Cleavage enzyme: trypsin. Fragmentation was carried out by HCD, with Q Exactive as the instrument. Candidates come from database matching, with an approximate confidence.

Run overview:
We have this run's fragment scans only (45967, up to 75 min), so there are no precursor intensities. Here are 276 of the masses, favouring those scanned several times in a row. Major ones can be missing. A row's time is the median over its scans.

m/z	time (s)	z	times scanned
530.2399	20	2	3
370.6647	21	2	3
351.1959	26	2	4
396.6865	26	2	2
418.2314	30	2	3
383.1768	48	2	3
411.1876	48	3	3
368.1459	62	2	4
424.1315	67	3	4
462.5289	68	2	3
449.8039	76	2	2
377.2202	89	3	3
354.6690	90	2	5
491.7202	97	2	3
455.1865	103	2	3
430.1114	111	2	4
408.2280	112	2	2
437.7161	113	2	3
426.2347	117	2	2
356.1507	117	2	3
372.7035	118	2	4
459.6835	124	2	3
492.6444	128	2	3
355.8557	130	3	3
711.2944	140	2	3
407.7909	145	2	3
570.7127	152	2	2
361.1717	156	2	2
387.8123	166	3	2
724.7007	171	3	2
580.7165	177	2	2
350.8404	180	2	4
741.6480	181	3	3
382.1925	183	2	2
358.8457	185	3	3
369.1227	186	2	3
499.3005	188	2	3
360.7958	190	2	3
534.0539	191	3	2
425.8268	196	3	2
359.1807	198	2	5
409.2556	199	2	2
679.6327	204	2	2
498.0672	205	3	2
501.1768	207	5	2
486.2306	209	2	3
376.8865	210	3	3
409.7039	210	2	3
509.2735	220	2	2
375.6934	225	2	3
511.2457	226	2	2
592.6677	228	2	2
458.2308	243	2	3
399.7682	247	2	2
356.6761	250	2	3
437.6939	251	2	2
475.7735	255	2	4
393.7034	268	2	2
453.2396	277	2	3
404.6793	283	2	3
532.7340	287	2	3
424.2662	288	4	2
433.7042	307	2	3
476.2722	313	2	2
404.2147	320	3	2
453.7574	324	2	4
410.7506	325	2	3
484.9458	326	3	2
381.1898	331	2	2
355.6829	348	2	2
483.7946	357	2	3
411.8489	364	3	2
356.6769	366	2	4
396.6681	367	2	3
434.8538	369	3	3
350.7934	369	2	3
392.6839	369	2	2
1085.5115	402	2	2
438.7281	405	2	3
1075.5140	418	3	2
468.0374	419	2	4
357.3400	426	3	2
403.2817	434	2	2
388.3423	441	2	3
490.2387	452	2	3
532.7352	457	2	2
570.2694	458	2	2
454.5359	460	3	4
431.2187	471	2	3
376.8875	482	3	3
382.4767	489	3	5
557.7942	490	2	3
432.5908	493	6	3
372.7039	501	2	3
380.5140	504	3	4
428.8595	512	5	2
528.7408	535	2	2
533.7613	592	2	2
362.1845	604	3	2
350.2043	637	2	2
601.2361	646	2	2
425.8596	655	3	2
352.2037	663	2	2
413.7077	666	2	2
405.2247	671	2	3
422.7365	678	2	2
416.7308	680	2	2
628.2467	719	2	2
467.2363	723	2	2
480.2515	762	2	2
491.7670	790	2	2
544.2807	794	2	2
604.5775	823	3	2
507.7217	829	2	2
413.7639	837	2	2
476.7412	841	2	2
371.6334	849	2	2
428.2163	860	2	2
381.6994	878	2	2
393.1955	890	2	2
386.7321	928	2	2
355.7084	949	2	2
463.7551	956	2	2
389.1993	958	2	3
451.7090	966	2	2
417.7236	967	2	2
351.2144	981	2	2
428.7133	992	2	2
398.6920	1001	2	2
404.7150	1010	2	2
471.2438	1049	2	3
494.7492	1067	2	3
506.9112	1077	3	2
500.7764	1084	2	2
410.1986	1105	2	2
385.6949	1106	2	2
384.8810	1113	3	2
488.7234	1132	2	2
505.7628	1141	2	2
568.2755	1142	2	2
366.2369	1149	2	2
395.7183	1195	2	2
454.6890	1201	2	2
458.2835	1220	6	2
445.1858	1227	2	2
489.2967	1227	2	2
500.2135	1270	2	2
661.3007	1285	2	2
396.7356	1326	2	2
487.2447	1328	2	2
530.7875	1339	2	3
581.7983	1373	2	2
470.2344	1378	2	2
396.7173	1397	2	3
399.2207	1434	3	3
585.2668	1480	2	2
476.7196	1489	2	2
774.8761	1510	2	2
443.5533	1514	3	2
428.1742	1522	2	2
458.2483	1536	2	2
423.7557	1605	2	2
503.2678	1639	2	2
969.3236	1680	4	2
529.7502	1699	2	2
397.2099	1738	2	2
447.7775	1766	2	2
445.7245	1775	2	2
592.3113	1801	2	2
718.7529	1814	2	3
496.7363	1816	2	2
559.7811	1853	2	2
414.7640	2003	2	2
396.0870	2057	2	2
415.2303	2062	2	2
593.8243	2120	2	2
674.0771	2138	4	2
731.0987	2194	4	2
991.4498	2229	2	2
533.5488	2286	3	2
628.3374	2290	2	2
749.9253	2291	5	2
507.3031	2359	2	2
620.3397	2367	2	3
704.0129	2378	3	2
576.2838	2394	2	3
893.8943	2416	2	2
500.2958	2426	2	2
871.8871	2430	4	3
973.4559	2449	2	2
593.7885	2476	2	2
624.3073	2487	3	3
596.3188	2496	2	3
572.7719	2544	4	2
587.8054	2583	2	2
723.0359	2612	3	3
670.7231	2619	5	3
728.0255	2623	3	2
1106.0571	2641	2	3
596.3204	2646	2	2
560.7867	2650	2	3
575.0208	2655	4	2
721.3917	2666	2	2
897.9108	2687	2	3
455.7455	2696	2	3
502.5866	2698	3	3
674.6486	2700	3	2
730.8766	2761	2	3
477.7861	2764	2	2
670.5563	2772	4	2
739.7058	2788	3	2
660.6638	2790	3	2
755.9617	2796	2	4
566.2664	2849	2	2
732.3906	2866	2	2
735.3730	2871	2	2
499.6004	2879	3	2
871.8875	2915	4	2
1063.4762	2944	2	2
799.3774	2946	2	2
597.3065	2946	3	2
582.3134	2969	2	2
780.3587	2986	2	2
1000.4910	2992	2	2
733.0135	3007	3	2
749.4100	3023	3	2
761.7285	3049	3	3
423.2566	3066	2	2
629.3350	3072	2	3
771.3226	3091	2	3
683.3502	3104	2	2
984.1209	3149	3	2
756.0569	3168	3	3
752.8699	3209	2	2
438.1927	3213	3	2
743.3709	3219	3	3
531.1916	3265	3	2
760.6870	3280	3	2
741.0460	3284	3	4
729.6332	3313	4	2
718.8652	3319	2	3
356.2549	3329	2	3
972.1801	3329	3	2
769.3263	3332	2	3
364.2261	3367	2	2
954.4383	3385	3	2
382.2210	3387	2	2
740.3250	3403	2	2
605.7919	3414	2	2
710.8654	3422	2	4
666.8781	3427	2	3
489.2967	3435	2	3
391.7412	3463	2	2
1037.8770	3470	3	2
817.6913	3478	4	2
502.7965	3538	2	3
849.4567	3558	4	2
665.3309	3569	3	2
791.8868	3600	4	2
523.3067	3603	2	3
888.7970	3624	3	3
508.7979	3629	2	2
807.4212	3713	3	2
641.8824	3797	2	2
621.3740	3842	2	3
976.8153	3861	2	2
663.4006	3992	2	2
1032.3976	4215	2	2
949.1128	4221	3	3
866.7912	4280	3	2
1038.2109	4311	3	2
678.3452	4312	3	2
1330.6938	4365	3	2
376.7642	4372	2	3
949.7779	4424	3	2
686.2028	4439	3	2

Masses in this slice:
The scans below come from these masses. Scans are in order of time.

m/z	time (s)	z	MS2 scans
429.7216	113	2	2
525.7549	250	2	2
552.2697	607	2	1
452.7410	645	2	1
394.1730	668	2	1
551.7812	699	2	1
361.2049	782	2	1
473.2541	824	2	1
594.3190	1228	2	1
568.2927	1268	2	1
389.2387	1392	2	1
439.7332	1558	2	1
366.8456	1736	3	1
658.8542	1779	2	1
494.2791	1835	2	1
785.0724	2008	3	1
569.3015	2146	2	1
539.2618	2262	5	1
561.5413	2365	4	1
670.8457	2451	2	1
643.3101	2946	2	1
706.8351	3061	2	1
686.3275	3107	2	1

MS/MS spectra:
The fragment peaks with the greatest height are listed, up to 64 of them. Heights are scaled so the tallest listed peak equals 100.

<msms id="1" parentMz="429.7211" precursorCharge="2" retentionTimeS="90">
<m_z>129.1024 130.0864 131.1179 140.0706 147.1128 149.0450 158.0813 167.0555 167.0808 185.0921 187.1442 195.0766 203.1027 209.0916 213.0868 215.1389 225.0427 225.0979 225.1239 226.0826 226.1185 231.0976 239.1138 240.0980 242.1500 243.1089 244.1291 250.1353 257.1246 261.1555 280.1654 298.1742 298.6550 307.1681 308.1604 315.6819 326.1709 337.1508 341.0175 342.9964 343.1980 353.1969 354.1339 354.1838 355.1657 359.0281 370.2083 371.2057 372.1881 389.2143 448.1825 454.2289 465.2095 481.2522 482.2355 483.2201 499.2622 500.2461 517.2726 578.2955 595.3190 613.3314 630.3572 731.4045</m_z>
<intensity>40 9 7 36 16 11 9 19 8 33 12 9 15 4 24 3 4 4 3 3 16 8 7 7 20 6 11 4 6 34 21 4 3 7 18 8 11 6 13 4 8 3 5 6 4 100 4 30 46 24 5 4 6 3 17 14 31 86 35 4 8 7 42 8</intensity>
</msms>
Rank 1: unassigned

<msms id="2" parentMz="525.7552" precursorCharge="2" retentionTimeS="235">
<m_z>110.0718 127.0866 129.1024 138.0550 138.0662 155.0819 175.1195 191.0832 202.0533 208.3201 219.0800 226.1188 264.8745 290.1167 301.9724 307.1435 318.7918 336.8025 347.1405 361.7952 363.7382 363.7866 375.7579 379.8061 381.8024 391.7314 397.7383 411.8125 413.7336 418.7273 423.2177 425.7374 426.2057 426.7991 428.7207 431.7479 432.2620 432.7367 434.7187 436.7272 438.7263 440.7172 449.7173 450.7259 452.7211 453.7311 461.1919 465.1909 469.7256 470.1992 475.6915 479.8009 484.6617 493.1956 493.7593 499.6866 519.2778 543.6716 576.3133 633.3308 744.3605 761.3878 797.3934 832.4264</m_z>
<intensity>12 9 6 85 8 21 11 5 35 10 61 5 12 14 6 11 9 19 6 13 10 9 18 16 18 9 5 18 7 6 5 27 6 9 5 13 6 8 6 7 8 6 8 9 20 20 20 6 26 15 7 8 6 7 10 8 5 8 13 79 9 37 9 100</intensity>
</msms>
Rank 1: AM(+15.99)AQGGSGTVR (very likely)
Peak identities: 155.08 b2-CH4SO+; 175.12 y1+; 191.08 a2+; 219.08 b2+; 226.12 b3-CH4SO+; 290.12 b3+; 347.14 int(M(+15.99)AQ); 432.26 y4+; 576.31 y6+; 633.33 y7+; 744.36 y8-NH3+; 761.39 y8+; 832.43 y9+

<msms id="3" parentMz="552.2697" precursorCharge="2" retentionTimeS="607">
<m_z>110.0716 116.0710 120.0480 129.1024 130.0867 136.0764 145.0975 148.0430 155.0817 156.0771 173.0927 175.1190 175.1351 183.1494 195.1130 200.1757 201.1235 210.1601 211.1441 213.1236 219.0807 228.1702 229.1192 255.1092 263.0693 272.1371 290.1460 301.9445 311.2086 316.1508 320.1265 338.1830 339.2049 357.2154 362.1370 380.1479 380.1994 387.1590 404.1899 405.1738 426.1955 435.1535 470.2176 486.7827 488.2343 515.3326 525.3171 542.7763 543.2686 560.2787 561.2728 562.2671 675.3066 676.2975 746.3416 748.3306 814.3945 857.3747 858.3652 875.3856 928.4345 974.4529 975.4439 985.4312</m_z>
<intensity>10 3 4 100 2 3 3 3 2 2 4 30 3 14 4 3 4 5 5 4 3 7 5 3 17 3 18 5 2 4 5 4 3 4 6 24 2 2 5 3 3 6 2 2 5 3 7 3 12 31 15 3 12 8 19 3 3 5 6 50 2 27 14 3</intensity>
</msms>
Rank 1: KVEADGVNDR at M+1 (very likely)
Peak identities: 175.12 y1+; 200.18 a2+; 201.12 int(VE-CO); 210.16 b2-H2O+; 211.14 b2-NH3+; 228.17 b2+; 229.12 int(VE); 272.14 y2-H2O+; 290.15 y2+; 339.20 b3-H2O+; 357.22 b3+; 387.16 y3-NH3+; 404.19 y3+; 542.78 precursor-H2O++; 560.28 y5+; 675.31 y6+; 746.34 y7+; 857.37 y8-H2O+; 858.37 y8-NH3+; 875.39 y8+; 928.43 b9+; 974.45 y9+

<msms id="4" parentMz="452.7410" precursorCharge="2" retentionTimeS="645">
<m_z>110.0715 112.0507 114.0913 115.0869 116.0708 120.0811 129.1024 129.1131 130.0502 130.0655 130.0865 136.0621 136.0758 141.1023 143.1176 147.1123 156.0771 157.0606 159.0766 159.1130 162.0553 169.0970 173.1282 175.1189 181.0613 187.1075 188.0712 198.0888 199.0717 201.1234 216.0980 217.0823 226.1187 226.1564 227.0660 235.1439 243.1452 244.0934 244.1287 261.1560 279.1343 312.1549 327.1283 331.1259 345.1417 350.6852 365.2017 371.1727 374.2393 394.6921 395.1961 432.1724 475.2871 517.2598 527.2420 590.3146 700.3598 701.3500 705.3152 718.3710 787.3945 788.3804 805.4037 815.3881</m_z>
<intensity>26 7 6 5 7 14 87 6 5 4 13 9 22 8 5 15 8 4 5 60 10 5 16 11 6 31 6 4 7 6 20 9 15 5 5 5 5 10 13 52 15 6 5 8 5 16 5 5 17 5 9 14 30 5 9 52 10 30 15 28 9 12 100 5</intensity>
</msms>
Rank 1: VSQDTLNK (near certain)
Peak identities: 129.10 y1-H2O+; 130.09 y1-NH3+; 147.11 y1+; 159.11 a2+; 169.10 b2-H2O+; 187.11 b2+; 198.09 int(SQ-H2O); 199.07 int(DT-H2O); 216.10 int(SQ); 217.08 int(DT); 243.15 y2-H2O+; 244.09 int(QD); 244.13 y2-NH3+; 261.16 y2+; 327.13 int(QDT-H2O); 331.13 int(SQD); 345.14 int(QDT); 350.69 y6-H2O++; 374.24 y3+; 394.69 y7-NH3++; 432.17 int(SQDT); 475.29 y4+; 590.31 y5+; 700.36 y6-H2O+; 701.35 y6-NH3+; 718.37 y6+; 787.39 y7-H2O+; 788.38 y7-NH3+; 805.40 y7+

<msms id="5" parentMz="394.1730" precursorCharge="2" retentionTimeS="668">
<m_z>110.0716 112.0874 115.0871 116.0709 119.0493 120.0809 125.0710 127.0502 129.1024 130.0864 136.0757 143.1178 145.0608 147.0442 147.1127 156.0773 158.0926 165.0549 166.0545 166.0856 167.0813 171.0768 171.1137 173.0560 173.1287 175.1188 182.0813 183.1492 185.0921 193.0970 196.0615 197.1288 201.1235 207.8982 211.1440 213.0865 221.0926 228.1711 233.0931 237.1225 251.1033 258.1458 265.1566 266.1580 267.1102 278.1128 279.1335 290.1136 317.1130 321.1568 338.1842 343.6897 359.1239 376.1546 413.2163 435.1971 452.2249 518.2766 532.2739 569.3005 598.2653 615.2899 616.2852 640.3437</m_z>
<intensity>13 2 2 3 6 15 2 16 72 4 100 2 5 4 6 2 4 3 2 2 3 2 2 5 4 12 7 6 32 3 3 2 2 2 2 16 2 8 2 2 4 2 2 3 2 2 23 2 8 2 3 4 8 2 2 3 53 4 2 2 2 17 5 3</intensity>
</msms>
Rank 1: GDYGGYR (long shot)
Peak identities: 112.09 immonium R-NH3; 136.08 immonium Y; 145.06 a2+; 158.09 y1-NH3+; 173.06 b2+; 175.12 y1+; 278.11 int(YGG); 321.16 y2-NH3+; 338.18 y2+; 435.20 y4-NH3+; 452.22 y4+; 598.27 y5-NH3+; 615.29 y5+

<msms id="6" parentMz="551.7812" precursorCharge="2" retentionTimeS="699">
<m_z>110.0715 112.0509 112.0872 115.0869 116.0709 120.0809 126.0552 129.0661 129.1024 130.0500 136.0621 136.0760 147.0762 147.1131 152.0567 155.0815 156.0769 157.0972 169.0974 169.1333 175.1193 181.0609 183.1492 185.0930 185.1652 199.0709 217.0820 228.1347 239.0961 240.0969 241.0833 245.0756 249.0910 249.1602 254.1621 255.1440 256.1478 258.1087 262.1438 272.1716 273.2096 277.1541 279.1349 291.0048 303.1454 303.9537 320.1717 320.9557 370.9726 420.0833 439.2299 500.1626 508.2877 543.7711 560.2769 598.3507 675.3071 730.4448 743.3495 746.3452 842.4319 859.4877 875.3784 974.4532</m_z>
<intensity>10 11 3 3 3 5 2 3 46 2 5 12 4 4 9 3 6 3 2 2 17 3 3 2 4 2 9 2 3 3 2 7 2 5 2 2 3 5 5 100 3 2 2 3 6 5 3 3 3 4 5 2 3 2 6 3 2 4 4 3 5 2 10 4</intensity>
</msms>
Rank 1: KVEADGVNDR (very likely)
Peak identities: 112.09 immonium R-NH3; 175.12 y1+; 560.28 y5+; 675.31 y6+; 746.35 y7+; 875.38 y8+; 974.45 y9+

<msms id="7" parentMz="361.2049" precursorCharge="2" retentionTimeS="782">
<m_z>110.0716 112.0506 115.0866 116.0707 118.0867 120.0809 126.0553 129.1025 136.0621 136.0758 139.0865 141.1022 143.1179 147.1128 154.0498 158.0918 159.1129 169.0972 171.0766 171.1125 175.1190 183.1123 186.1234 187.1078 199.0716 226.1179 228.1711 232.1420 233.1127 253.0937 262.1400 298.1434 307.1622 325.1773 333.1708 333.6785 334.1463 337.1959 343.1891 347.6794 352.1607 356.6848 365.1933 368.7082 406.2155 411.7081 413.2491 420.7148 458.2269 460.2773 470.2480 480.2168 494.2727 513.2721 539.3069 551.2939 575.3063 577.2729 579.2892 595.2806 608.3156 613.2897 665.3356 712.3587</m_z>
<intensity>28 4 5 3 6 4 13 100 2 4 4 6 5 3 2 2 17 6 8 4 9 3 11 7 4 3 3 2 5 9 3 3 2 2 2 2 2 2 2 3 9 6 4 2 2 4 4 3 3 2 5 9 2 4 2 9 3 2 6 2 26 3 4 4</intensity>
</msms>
Rank 1: LGGGVYR (very likely)
Peak identities: 136.08 immonium Y; 143.12 a2+; 158.09 y1-NH3+; 171.11 b2+; 175.12 y1+; 494.27 y4+; 551.29 y5+; 608.32 y6+

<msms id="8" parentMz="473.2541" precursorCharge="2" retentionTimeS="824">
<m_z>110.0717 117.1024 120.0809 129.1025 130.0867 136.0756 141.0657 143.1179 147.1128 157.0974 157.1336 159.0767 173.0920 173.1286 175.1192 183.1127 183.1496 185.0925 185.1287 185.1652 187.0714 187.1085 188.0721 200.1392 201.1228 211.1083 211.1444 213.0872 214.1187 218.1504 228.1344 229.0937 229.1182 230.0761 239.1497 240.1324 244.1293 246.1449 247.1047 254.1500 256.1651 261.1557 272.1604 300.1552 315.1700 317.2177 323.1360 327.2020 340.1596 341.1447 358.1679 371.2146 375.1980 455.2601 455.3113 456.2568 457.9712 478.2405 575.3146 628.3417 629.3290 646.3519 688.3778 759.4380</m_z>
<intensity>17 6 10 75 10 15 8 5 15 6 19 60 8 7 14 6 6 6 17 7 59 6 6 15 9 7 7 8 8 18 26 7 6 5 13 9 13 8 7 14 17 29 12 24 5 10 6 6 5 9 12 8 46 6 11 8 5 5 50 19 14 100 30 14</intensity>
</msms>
Rank 1: DAIATVNNK (very likely)
Peak identities: 129.10 y1-H2O+; 130.09 y1-NH3+; 147.11 y1+; 157.13 int(AI-CO); 159.08 a2+; 173.09 int(AT); 173.13 int(TV-CO); 183.11 int(TV-H2O); 185.13 int(AI); 187.07 b2+; 201.12 int(TV); 214.12 int(VN); 229.09 int(NN); 244.13 y2-NH3+; 256.17 int(AIA); 261.16 y2+; 272.16 a3+; 300.16 b3+; 315.17 y6-NH3++; 358.17 y3-NH3+; 371.21 y7-H2O++; 375.20 y3+; 456.26 y4-H2O+; 575.31 y5+; 628.34 y6-H2O+; 629.33 y6-NH3+; 646.35 y6+; 759.44 y7+

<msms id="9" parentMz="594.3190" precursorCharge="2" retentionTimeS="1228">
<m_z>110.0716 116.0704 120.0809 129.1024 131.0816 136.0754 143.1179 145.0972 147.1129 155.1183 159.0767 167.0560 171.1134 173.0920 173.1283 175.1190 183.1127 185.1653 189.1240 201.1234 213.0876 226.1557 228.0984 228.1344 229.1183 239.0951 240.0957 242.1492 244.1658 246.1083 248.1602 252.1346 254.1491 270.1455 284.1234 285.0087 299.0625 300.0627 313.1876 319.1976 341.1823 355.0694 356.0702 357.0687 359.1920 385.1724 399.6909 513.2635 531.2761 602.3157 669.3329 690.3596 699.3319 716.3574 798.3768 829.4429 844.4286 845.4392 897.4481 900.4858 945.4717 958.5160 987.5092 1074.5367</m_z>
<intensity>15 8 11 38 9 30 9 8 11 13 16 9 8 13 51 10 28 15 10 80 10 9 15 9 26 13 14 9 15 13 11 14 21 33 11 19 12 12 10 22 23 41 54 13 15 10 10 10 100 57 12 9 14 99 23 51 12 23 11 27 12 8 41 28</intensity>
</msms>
Rank 1: LSSALNAPDATK (near certain)
Peak identities: 129.10 y1-H2O+; 131.08 int(SA-CO); 145.10 int(AT-CO); 147.11 y1+; 159.08 int(SA); 173.09 int(AT); 173.13 a2+; 183.11 b2-H2O+; 201.12 b2+; 213.09 int(PD); 228.10 int(SSA-H2O); 228.13 int(LN); 246.11 int(SSA); 248.16 y2+; 270.15 b3-H2O+; 284.12 int(APD); 319.20 y3+; 341.18 b4-H2O+; 359.19 b4+; 385.17 int(PDAT); 513.26 y5-H2O+; 531.28 y5+; 602.32 y6+; 699.33 y7-NH3+; 716.36 y7+; 829.44 y8+; 900.49 y9+; 987.51 y10+; 1074.54 y11+

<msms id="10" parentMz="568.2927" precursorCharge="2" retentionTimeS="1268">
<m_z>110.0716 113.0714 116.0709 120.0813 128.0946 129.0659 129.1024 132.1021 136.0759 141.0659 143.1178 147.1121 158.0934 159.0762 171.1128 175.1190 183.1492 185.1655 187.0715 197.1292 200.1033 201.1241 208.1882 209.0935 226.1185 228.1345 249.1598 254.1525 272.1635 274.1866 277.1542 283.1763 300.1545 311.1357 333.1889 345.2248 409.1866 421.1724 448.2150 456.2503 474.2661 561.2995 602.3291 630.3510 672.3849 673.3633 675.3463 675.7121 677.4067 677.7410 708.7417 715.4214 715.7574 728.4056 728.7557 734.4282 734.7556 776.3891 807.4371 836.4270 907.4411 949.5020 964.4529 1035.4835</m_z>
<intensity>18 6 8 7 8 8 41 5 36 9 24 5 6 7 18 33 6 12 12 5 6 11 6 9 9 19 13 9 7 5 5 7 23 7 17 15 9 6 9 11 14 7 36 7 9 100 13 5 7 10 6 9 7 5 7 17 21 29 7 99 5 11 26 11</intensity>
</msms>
Rank 1: ADIYAQEAVR (near certain)
Peak identities: 136.08 immonium Y; 143.12 int(AV-CO); 158.09 y1-NH3+; 159.08 a2+; 171.11 int(AV); 175.12 y1+; 187.07 b2+; 200.10 int(AQ); 249.16 int(IY-CO); 272.16 a3+; 274.19 y2+; 277.15 int(IY); 300.15 b3+; 345.22 y3+; 474.27 y4+; 602.33 y5+; 673.36 y6+; 836.43 y7+; 949.50 y8+

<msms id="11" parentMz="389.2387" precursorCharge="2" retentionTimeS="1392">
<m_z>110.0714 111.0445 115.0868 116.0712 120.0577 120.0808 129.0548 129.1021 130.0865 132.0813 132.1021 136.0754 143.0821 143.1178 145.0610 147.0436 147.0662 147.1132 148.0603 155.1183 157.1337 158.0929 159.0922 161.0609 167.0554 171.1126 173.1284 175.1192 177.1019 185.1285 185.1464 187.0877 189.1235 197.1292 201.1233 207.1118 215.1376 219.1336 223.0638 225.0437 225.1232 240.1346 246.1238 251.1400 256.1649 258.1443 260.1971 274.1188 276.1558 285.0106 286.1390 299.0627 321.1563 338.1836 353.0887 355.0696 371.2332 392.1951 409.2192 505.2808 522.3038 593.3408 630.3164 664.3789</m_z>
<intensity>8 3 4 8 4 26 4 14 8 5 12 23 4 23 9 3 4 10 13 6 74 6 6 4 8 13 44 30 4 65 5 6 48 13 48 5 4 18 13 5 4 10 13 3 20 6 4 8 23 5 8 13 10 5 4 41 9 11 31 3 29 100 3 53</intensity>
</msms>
Rank 1: LAALAYR (very likely)
Peak identities: 115.09 int(AA-CO); 136.08 immonium Y; 143.08 int(AA); 157.13 a2+; 158.09 y1-NH3+; 175.12 y1+; 185.13 b2+; 256.16 b3+; 321.16 y2-NH3+; 338.18 y2+; 392.20 y3-NH3+; 409.22 y3+; 505.28 y4-NH3+; 522.30 y4+; 593.34 y5+; 664.38 y6+

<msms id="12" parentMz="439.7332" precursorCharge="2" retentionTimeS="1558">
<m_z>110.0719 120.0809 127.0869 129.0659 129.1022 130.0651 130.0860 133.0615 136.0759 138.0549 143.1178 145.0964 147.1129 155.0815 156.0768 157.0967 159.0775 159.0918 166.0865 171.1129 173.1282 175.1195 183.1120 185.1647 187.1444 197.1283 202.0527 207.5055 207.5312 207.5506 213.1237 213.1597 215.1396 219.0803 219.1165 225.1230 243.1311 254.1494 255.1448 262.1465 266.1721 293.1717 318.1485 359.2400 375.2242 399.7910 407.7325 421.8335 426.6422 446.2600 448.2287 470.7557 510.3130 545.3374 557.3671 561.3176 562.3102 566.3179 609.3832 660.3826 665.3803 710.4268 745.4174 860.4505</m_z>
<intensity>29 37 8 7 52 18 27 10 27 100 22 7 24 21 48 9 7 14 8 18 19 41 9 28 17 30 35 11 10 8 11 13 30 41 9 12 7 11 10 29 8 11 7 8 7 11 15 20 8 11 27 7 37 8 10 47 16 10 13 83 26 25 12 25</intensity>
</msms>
Rank 1: AM(+15.99)VLWSR (near certain)
Peak identities: 155.08 b2-CH4SO+; 159.09 immonium W; 175.12 y1+; 219.08 b2+; 254.15 b3-CH4SO+; 262.15 y2+; 318.15 b3+; 407.73 precursor-CH4SO++; 448.23 y3+; 561.32 y4+; 660.38 y5+

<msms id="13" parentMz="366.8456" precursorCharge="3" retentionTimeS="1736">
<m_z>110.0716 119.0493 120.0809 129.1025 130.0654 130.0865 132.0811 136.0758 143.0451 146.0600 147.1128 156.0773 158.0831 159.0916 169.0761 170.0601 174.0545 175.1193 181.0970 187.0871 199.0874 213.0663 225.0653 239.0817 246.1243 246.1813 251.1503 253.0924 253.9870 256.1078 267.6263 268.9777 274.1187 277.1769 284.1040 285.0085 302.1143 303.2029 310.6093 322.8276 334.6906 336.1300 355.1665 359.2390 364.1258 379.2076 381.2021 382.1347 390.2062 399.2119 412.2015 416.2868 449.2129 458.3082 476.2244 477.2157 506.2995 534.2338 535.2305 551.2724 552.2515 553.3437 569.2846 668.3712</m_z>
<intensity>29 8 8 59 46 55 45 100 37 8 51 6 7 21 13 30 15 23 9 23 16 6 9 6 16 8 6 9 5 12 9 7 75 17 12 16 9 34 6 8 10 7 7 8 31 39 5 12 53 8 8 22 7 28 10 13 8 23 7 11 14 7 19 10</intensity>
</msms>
Rank 1: DWEDHLGVK (near certain)
Peak identities: 110.07 immonium H; 129.10 y1-H2O+; 130.09 y1-NH3+; 147.11 y1+; 159.09 immonium W; 246.18 y2+; 274.12 a2+; 277.18 y5++; 284.10 b2-H2O+; 302.11 b2+; 303.20 y3+; 334.69 y6++; 364.13 int(EDH-H2O); 382.13 int(EDH); 390.21 y7-H2O++; 399.21 y7++; 416.29 y4+; 553.34 y5+; 668.37 y6+

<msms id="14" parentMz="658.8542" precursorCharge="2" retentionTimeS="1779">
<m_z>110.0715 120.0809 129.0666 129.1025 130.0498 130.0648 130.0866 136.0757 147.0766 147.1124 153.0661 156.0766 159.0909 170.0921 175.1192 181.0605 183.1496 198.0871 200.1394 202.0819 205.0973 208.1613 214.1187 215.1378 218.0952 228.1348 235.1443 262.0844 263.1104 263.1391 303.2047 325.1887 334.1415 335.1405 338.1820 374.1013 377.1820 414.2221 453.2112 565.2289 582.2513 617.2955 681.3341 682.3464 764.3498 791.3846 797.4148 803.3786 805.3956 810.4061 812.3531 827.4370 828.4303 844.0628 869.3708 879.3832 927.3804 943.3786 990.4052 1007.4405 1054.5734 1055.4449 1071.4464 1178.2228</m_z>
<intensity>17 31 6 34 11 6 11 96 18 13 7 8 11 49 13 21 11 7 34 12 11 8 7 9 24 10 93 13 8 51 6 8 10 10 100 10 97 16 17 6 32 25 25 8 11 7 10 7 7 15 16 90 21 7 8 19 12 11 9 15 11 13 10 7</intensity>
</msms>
Rank 1: none found

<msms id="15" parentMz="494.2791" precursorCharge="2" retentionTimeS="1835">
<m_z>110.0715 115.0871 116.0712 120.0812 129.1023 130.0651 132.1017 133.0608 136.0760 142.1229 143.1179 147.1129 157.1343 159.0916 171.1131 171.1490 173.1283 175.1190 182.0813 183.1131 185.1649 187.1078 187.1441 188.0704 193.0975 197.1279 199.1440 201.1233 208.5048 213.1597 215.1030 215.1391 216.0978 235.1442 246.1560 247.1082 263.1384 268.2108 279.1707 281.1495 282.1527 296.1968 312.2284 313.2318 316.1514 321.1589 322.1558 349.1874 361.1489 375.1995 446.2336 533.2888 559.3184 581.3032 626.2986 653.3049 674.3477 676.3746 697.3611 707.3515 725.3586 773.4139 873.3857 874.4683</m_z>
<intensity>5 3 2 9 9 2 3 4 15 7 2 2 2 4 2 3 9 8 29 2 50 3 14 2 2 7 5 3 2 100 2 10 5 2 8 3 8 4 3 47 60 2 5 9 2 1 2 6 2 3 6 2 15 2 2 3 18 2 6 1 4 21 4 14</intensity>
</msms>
Rank 1: ITVDLAEAR (near certain)
Peak identities: 175.12 y1+; 187.14 a2+; 197.13 b2-H2O+; 215.14 b2+; 246.16 y2+; 296.20 b3-H2O+; 316.15 int(TVD); 375.20 y3+; 446.23 y4+; 559.32 y5+; 674.35 y6+; 773.41 y7+; 874.47 y8+

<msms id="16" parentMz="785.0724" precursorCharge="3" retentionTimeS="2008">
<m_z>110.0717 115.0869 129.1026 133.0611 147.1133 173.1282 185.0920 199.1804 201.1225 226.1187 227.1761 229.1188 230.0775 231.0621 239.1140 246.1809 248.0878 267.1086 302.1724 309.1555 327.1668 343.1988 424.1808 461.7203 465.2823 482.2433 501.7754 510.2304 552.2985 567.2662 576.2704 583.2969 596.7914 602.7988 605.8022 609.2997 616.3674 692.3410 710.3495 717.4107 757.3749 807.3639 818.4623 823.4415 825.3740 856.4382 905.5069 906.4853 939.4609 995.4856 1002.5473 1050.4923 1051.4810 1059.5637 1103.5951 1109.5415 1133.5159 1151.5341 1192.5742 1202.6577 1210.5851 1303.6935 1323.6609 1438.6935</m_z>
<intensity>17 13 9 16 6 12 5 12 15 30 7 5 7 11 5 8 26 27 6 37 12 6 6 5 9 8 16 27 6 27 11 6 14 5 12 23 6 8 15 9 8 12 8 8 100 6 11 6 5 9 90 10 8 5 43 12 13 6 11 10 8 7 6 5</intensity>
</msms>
Rank 1: HESGVVTDPQTVTPSTTLQEVK (near certain)
Peak identities: 110.07 immonium H; 129.10 y1-H2O+; 147.11 y1+; 173.13 int(VT-CO); 185.09 int(PS); 201.12 int(VT); 226.12 int(PQ); 229.12 int(EV); 239.11 a2+; 246.18 y2+; 267.11 b2+; 302.17 int(TVT); 309.16 int(PQT-H2O); 327.17 int(PQT); 343.20 int(TLQ); 461.72 b9++; 501.78 y9++; 510.23 b5+; 552.30 y10++; 567.27 b11-H2O++; 576.27 b11++; 609.30 b6+; 616.37 y5+; 692.34 b7-H2O+; 710.35 b7+; 717.41 y6+; 807.36 b8-H2O+; 818.46 y7+; 825.37 b8+; 1002.55 y9+; 1050.49 b10+; 1103.60 y10+; 1133.52 b11-H2O+; 1151.53 b11+; 1202.66 y11+

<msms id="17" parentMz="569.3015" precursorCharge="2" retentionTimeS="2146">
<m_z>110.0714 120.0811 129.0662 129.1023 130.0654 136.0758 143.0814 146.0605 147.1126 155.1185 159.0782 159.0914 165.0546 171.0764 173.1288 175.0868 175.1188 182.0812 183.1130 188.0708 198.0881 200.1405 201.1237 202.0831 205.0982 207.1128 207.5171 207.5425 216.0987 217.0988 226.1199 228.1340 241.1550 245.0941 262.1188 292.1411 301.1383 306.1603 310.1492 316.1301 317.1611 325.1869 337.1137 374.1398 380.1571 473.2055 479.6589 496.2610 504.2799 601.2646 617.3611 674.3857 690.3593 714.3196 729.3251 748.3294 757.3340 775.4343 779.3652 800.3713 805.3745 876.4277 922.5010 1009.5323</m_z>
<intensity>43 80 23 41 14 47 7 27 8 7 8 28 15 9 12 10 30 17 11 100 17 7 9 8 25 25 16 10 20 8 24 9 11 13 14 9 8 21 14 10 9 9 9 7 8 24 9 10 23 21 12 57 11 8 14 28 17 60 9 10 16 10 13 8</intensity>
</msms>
Rank 1: GASFTGLSIER (near certain)
Peak identities: 120.08 immonium F; 129.07 b2+; 175.12 y1+; 198.09 b3-H2O+; 216.10 b3+; 496.26 y9-H2O++; 504.28 y4+; 617.36 y5+; 674.39 y6+; 775.43 y7+; 922.50 y8+; 1009.53 y9+

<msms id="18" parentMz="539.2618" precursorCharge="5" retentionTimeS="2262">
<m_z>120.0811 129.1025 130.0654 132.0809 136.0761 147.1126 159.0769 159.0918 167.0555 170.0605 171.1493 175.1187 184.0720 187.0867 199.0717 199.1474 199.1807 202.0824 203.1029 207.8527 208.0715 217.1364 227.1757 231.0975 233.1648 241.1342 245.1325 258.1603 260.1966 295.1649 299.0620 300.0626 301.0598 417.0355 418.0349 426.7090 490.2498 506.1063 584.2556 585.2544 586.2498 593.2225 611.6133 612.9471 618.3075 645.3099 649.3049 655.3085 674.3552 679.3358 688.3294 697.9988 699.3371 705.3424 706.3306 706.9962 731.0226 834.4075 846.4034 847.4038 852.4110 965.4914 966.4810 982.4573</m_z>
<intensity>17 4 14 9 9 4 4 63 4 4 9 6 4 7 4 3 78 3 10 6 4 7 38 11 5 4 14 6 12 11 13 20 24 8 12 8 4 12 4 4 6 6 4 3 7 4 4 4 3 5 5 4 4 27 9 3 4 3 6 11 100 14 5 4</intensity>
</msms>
Rank 1: unknown

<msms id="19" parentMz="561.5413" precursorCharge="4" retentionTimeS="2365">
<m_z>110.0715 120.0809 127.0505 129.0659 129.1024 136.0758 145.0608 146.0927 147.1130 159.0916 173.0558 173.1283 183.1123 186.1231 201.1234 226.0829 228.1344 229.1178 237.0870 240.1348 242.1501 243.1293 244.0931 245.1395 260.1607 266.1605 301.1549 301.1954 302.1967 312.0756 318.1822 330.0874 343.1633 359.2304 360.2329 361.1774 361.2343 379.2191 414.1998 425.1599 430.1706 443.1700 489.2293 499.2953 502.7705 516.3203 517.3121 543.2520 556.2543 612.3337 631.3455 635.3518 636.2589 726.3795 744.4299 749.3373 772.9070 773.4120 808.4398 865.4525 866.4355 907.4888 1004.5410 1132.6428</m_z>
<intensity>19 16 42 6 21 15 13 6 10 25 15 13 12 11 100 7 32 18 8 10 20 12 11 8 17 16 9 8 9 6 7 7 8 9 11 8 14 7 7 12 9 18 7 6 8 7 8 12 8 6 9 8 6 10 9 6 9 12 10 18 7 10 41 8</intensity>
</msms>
Rank 1: GDIDLNAFQHKPYLDQQIK (near certain)
Peak identities: 110.07 immonium H; 120.08 immonium F; 129.10 y1-H2O+; 136.08 immonium Y; 145.06 a2+; 147.11 y1+; 173.06 b2+; 343.16 int(DLN); 414.20 int(DLNA); 499.30 y4-NH3+; 502.77 y8++; 516.32 y4+; 556.25 b10++; 631.35 y5+; 635.35 y10++; 744.43 y6+; 772.91 y12++; 773.41 y12++ isotope; 808.44 y13++; 865.45 y14++; 907.49 y7+; 1004.54 y8+; 1132.64 y9+

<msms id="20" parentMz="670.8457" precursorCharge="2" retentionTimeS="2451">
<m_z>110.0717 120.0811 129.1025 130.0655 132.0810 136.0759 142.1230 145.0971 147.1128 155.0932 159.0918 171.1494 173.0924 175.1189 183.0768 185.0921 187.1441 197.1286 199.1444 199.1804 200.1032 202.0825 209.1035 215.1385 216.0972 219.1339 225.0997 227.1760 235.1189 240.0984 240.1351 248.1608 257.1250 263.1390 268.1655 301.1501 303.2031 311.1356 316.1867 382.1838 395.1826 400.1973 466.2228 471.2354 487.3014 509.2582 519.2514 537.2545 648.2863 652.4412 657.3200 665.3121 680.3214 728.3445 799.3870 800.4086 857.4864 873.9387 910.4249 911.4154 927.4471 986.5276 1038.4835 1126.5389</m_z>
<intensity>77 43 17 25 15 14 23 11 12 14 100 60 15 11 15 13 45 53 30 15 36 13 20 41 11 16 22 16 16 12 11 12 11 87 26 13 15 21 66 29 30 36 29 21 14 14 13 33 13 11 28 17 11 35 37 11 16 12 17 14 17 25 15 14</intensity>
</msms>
Rank 1: ITAQQAAWAHPF (near certain)
Peak identities: 110.07 immonium H; 120.08 immonium F; 145.10 int(TA-CO); 159.09 immonium W; 173.09 int(TA); 187.14 a2+; 197.13 b2-H2O+; 200.10 int(AQ); 209.10 int(AH); 215.14 b2+; 235.12 int(HP); 257.13 int(QQ); 263.14 y2+; 268.17 b3-H2O+; 301.15 int(TAQ); 382.18 y3-H2O+; 395.18 int(WAH); 400.20 y3+; 471.24 y4+; 657.32 y5+; 728.34 y6+; 799.39 y7+; 910.42 y8-NH3+; 927.45 y8+; 1038.48 y9-NH3+; 1126.54 y10+

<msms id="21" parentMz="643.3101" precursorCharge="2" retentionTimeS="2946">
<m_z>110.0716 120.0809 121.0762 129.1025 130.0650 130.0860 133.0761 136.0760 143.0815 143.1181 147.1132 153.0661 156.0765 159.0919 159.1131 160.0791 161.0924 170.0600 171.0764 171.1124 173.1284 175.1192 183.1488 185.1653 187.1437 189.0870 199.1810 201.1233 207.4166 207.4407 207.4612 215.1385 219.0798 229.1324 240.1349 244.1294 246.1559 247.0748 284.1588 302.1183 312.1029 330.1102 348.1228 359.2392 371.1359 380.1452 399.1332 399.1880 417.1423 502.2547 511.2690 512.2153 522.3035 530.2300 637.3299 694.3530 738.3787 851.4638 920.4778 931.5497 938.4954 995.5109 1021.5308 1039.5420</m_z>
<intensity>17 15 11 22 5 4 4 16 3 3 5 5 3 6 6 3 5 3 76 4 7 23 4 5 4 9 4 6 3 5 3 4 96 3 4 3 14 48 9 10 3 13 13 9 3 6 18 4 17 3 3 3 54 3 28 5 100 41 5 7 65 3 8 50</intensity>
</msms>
Rank 1: DMTSLTDYIAR (near certain)
Peak identities: 136.08 immonium Y; 161.09 int(TS-CO); 171.08 int(TS-H2O); 173.13 int(SL-CO); 175.12 y1+; 187.14 int(LT-CO); 189.09 int(TS); 201.12 int(SL); 215.14 int(LT); 219.08 a2+; 229.13 y2-NH3+; 246.16 y2+; 247.07 b2+; 330.11 b3-H2O+; 348.12 b3+; 359.24 y3+; 380.15 int(TDY); 417.14 b4-H2O+; 511.27 y9-H2O++; 522.30 y4+; 530.23 b5-H2O+; 637.33 y5+; 738.38 y6+; 851.46 y7+; 920.48 y8-H2O+; 938.50 y8+; 1021.53 y9-H2O+; 1039.54 y9+

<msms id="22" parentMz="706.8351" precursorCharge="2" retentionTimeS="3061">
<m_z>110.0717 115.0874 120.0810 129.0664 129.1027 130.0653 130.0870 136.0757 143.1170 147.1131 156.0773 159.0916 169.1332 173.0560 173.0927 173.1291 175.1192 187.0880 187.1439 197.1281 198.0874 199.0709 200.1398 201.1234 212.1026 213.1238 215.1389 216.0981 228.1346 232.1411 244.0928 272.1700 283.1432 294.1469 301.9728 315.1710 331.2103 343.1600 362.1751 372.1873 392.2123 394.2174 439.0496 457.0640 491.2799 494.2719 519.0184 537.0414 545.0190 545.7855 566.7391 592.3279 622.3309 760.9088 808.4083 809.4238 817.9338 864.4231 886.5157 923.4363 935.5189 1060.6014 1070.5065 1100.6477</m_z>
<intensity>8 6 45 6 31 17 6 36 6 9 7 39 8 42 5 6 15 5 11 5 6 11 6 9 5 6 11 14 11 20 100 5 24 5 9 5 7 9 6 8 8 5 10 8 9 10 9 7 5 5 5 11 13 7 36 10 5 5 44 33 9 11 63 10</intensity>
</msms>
Rank 1: DGAVFDWQYVGR (near certain)
Peak identities: 120.08 immonium F; 129.07 int(GA); 136.08 immonium Y; 159.09 immonium W; 173.06 b2+; 175.12 y1+; 216.10 a3+; 228.13 int(GAV); 232.14 y2+; 244.09 b3+; 331.21 y3+; 343.16 b4+; 494.27 y4+; 622.33 y5+; 808.41 y6+; 923.44 y7+; 1070.51 y8+

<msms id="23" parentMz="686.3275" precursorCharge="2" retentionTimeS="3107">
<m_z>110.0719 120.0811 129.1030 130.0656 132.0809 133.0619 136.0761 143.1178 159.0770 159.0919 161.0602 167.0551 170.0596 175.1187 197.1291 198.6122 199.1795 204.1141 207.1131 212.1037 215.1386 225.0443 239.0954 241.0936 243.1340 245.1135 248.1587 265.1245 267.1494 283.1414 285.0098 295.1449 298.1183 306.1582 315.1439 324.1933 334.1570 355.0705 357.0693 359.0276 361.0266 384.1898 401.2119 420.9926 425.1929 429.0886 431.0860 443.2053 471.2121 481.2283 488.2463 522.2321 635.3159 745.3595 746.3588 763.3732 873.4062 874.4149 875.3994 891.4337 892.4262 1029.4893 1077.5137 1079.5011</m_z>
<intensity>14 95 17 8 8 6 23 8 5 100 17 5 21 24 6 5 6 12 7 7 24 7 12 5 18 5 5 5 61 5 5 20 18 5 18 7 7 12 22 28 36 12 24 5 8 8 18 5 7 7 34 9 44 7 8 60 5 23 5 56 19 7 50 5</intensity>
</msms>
Rank 1: FFWQQFSPER (near certain)
Peak identities: 120.08 immonium F; 159.09 immonium W; 175.12 y1+; 267.15 a2+; 295.14 b2+; 306.16 int(FW-CO); 315.14 int(WQ); 334.16 int(FW); 384.19 y3-NH3+; 401.21 y3+; 443.21 int(WQQ); 481.23 b3+; 488.25 y4+; 635.32 y5+; 745.36 y6-H2O+; 763.37 y6+; 874.41 y7-NH3+; 891.43 y7+; 1077.51 y8+

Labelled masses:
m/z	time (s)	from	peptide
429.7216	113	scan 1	unknown
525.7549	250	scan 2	AM(+15.99)AQGGSGTVR
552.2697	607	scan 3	KVEADGVNDR at M+1
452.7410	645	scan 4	VSQDTLNK
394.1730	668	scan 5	GDYGGYR (only a guess)
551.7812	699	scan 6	KVEADGVNDR
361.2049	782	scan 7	LGGGVYR
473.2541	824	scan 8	DAIATVNNK
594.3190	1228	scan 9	LSSALNAPDATK
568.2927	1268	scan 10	ADIYAQEAVR
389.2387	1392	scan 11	LAALAYR
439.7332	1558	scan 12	AM(+15.99)VLWSR
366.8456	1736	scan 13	DWEDHLGVK
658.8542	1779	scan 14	unknown
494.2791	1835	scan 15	ITVDLAEAR
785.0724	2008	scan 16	HESGVVTDPQTVTPSTTLQEVK
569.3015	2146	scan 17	GASFTGLSIER
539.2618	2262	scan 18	unknown
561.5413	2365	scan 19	GDIDLNAFQHKPYLDQQIK
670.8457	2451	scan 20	ITAQQAAWAHPF
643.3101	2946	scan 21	DMTSLTDYIAR
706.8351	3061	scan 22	DGAVFDWQYVGR
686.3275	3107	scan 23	FFWQQFSPER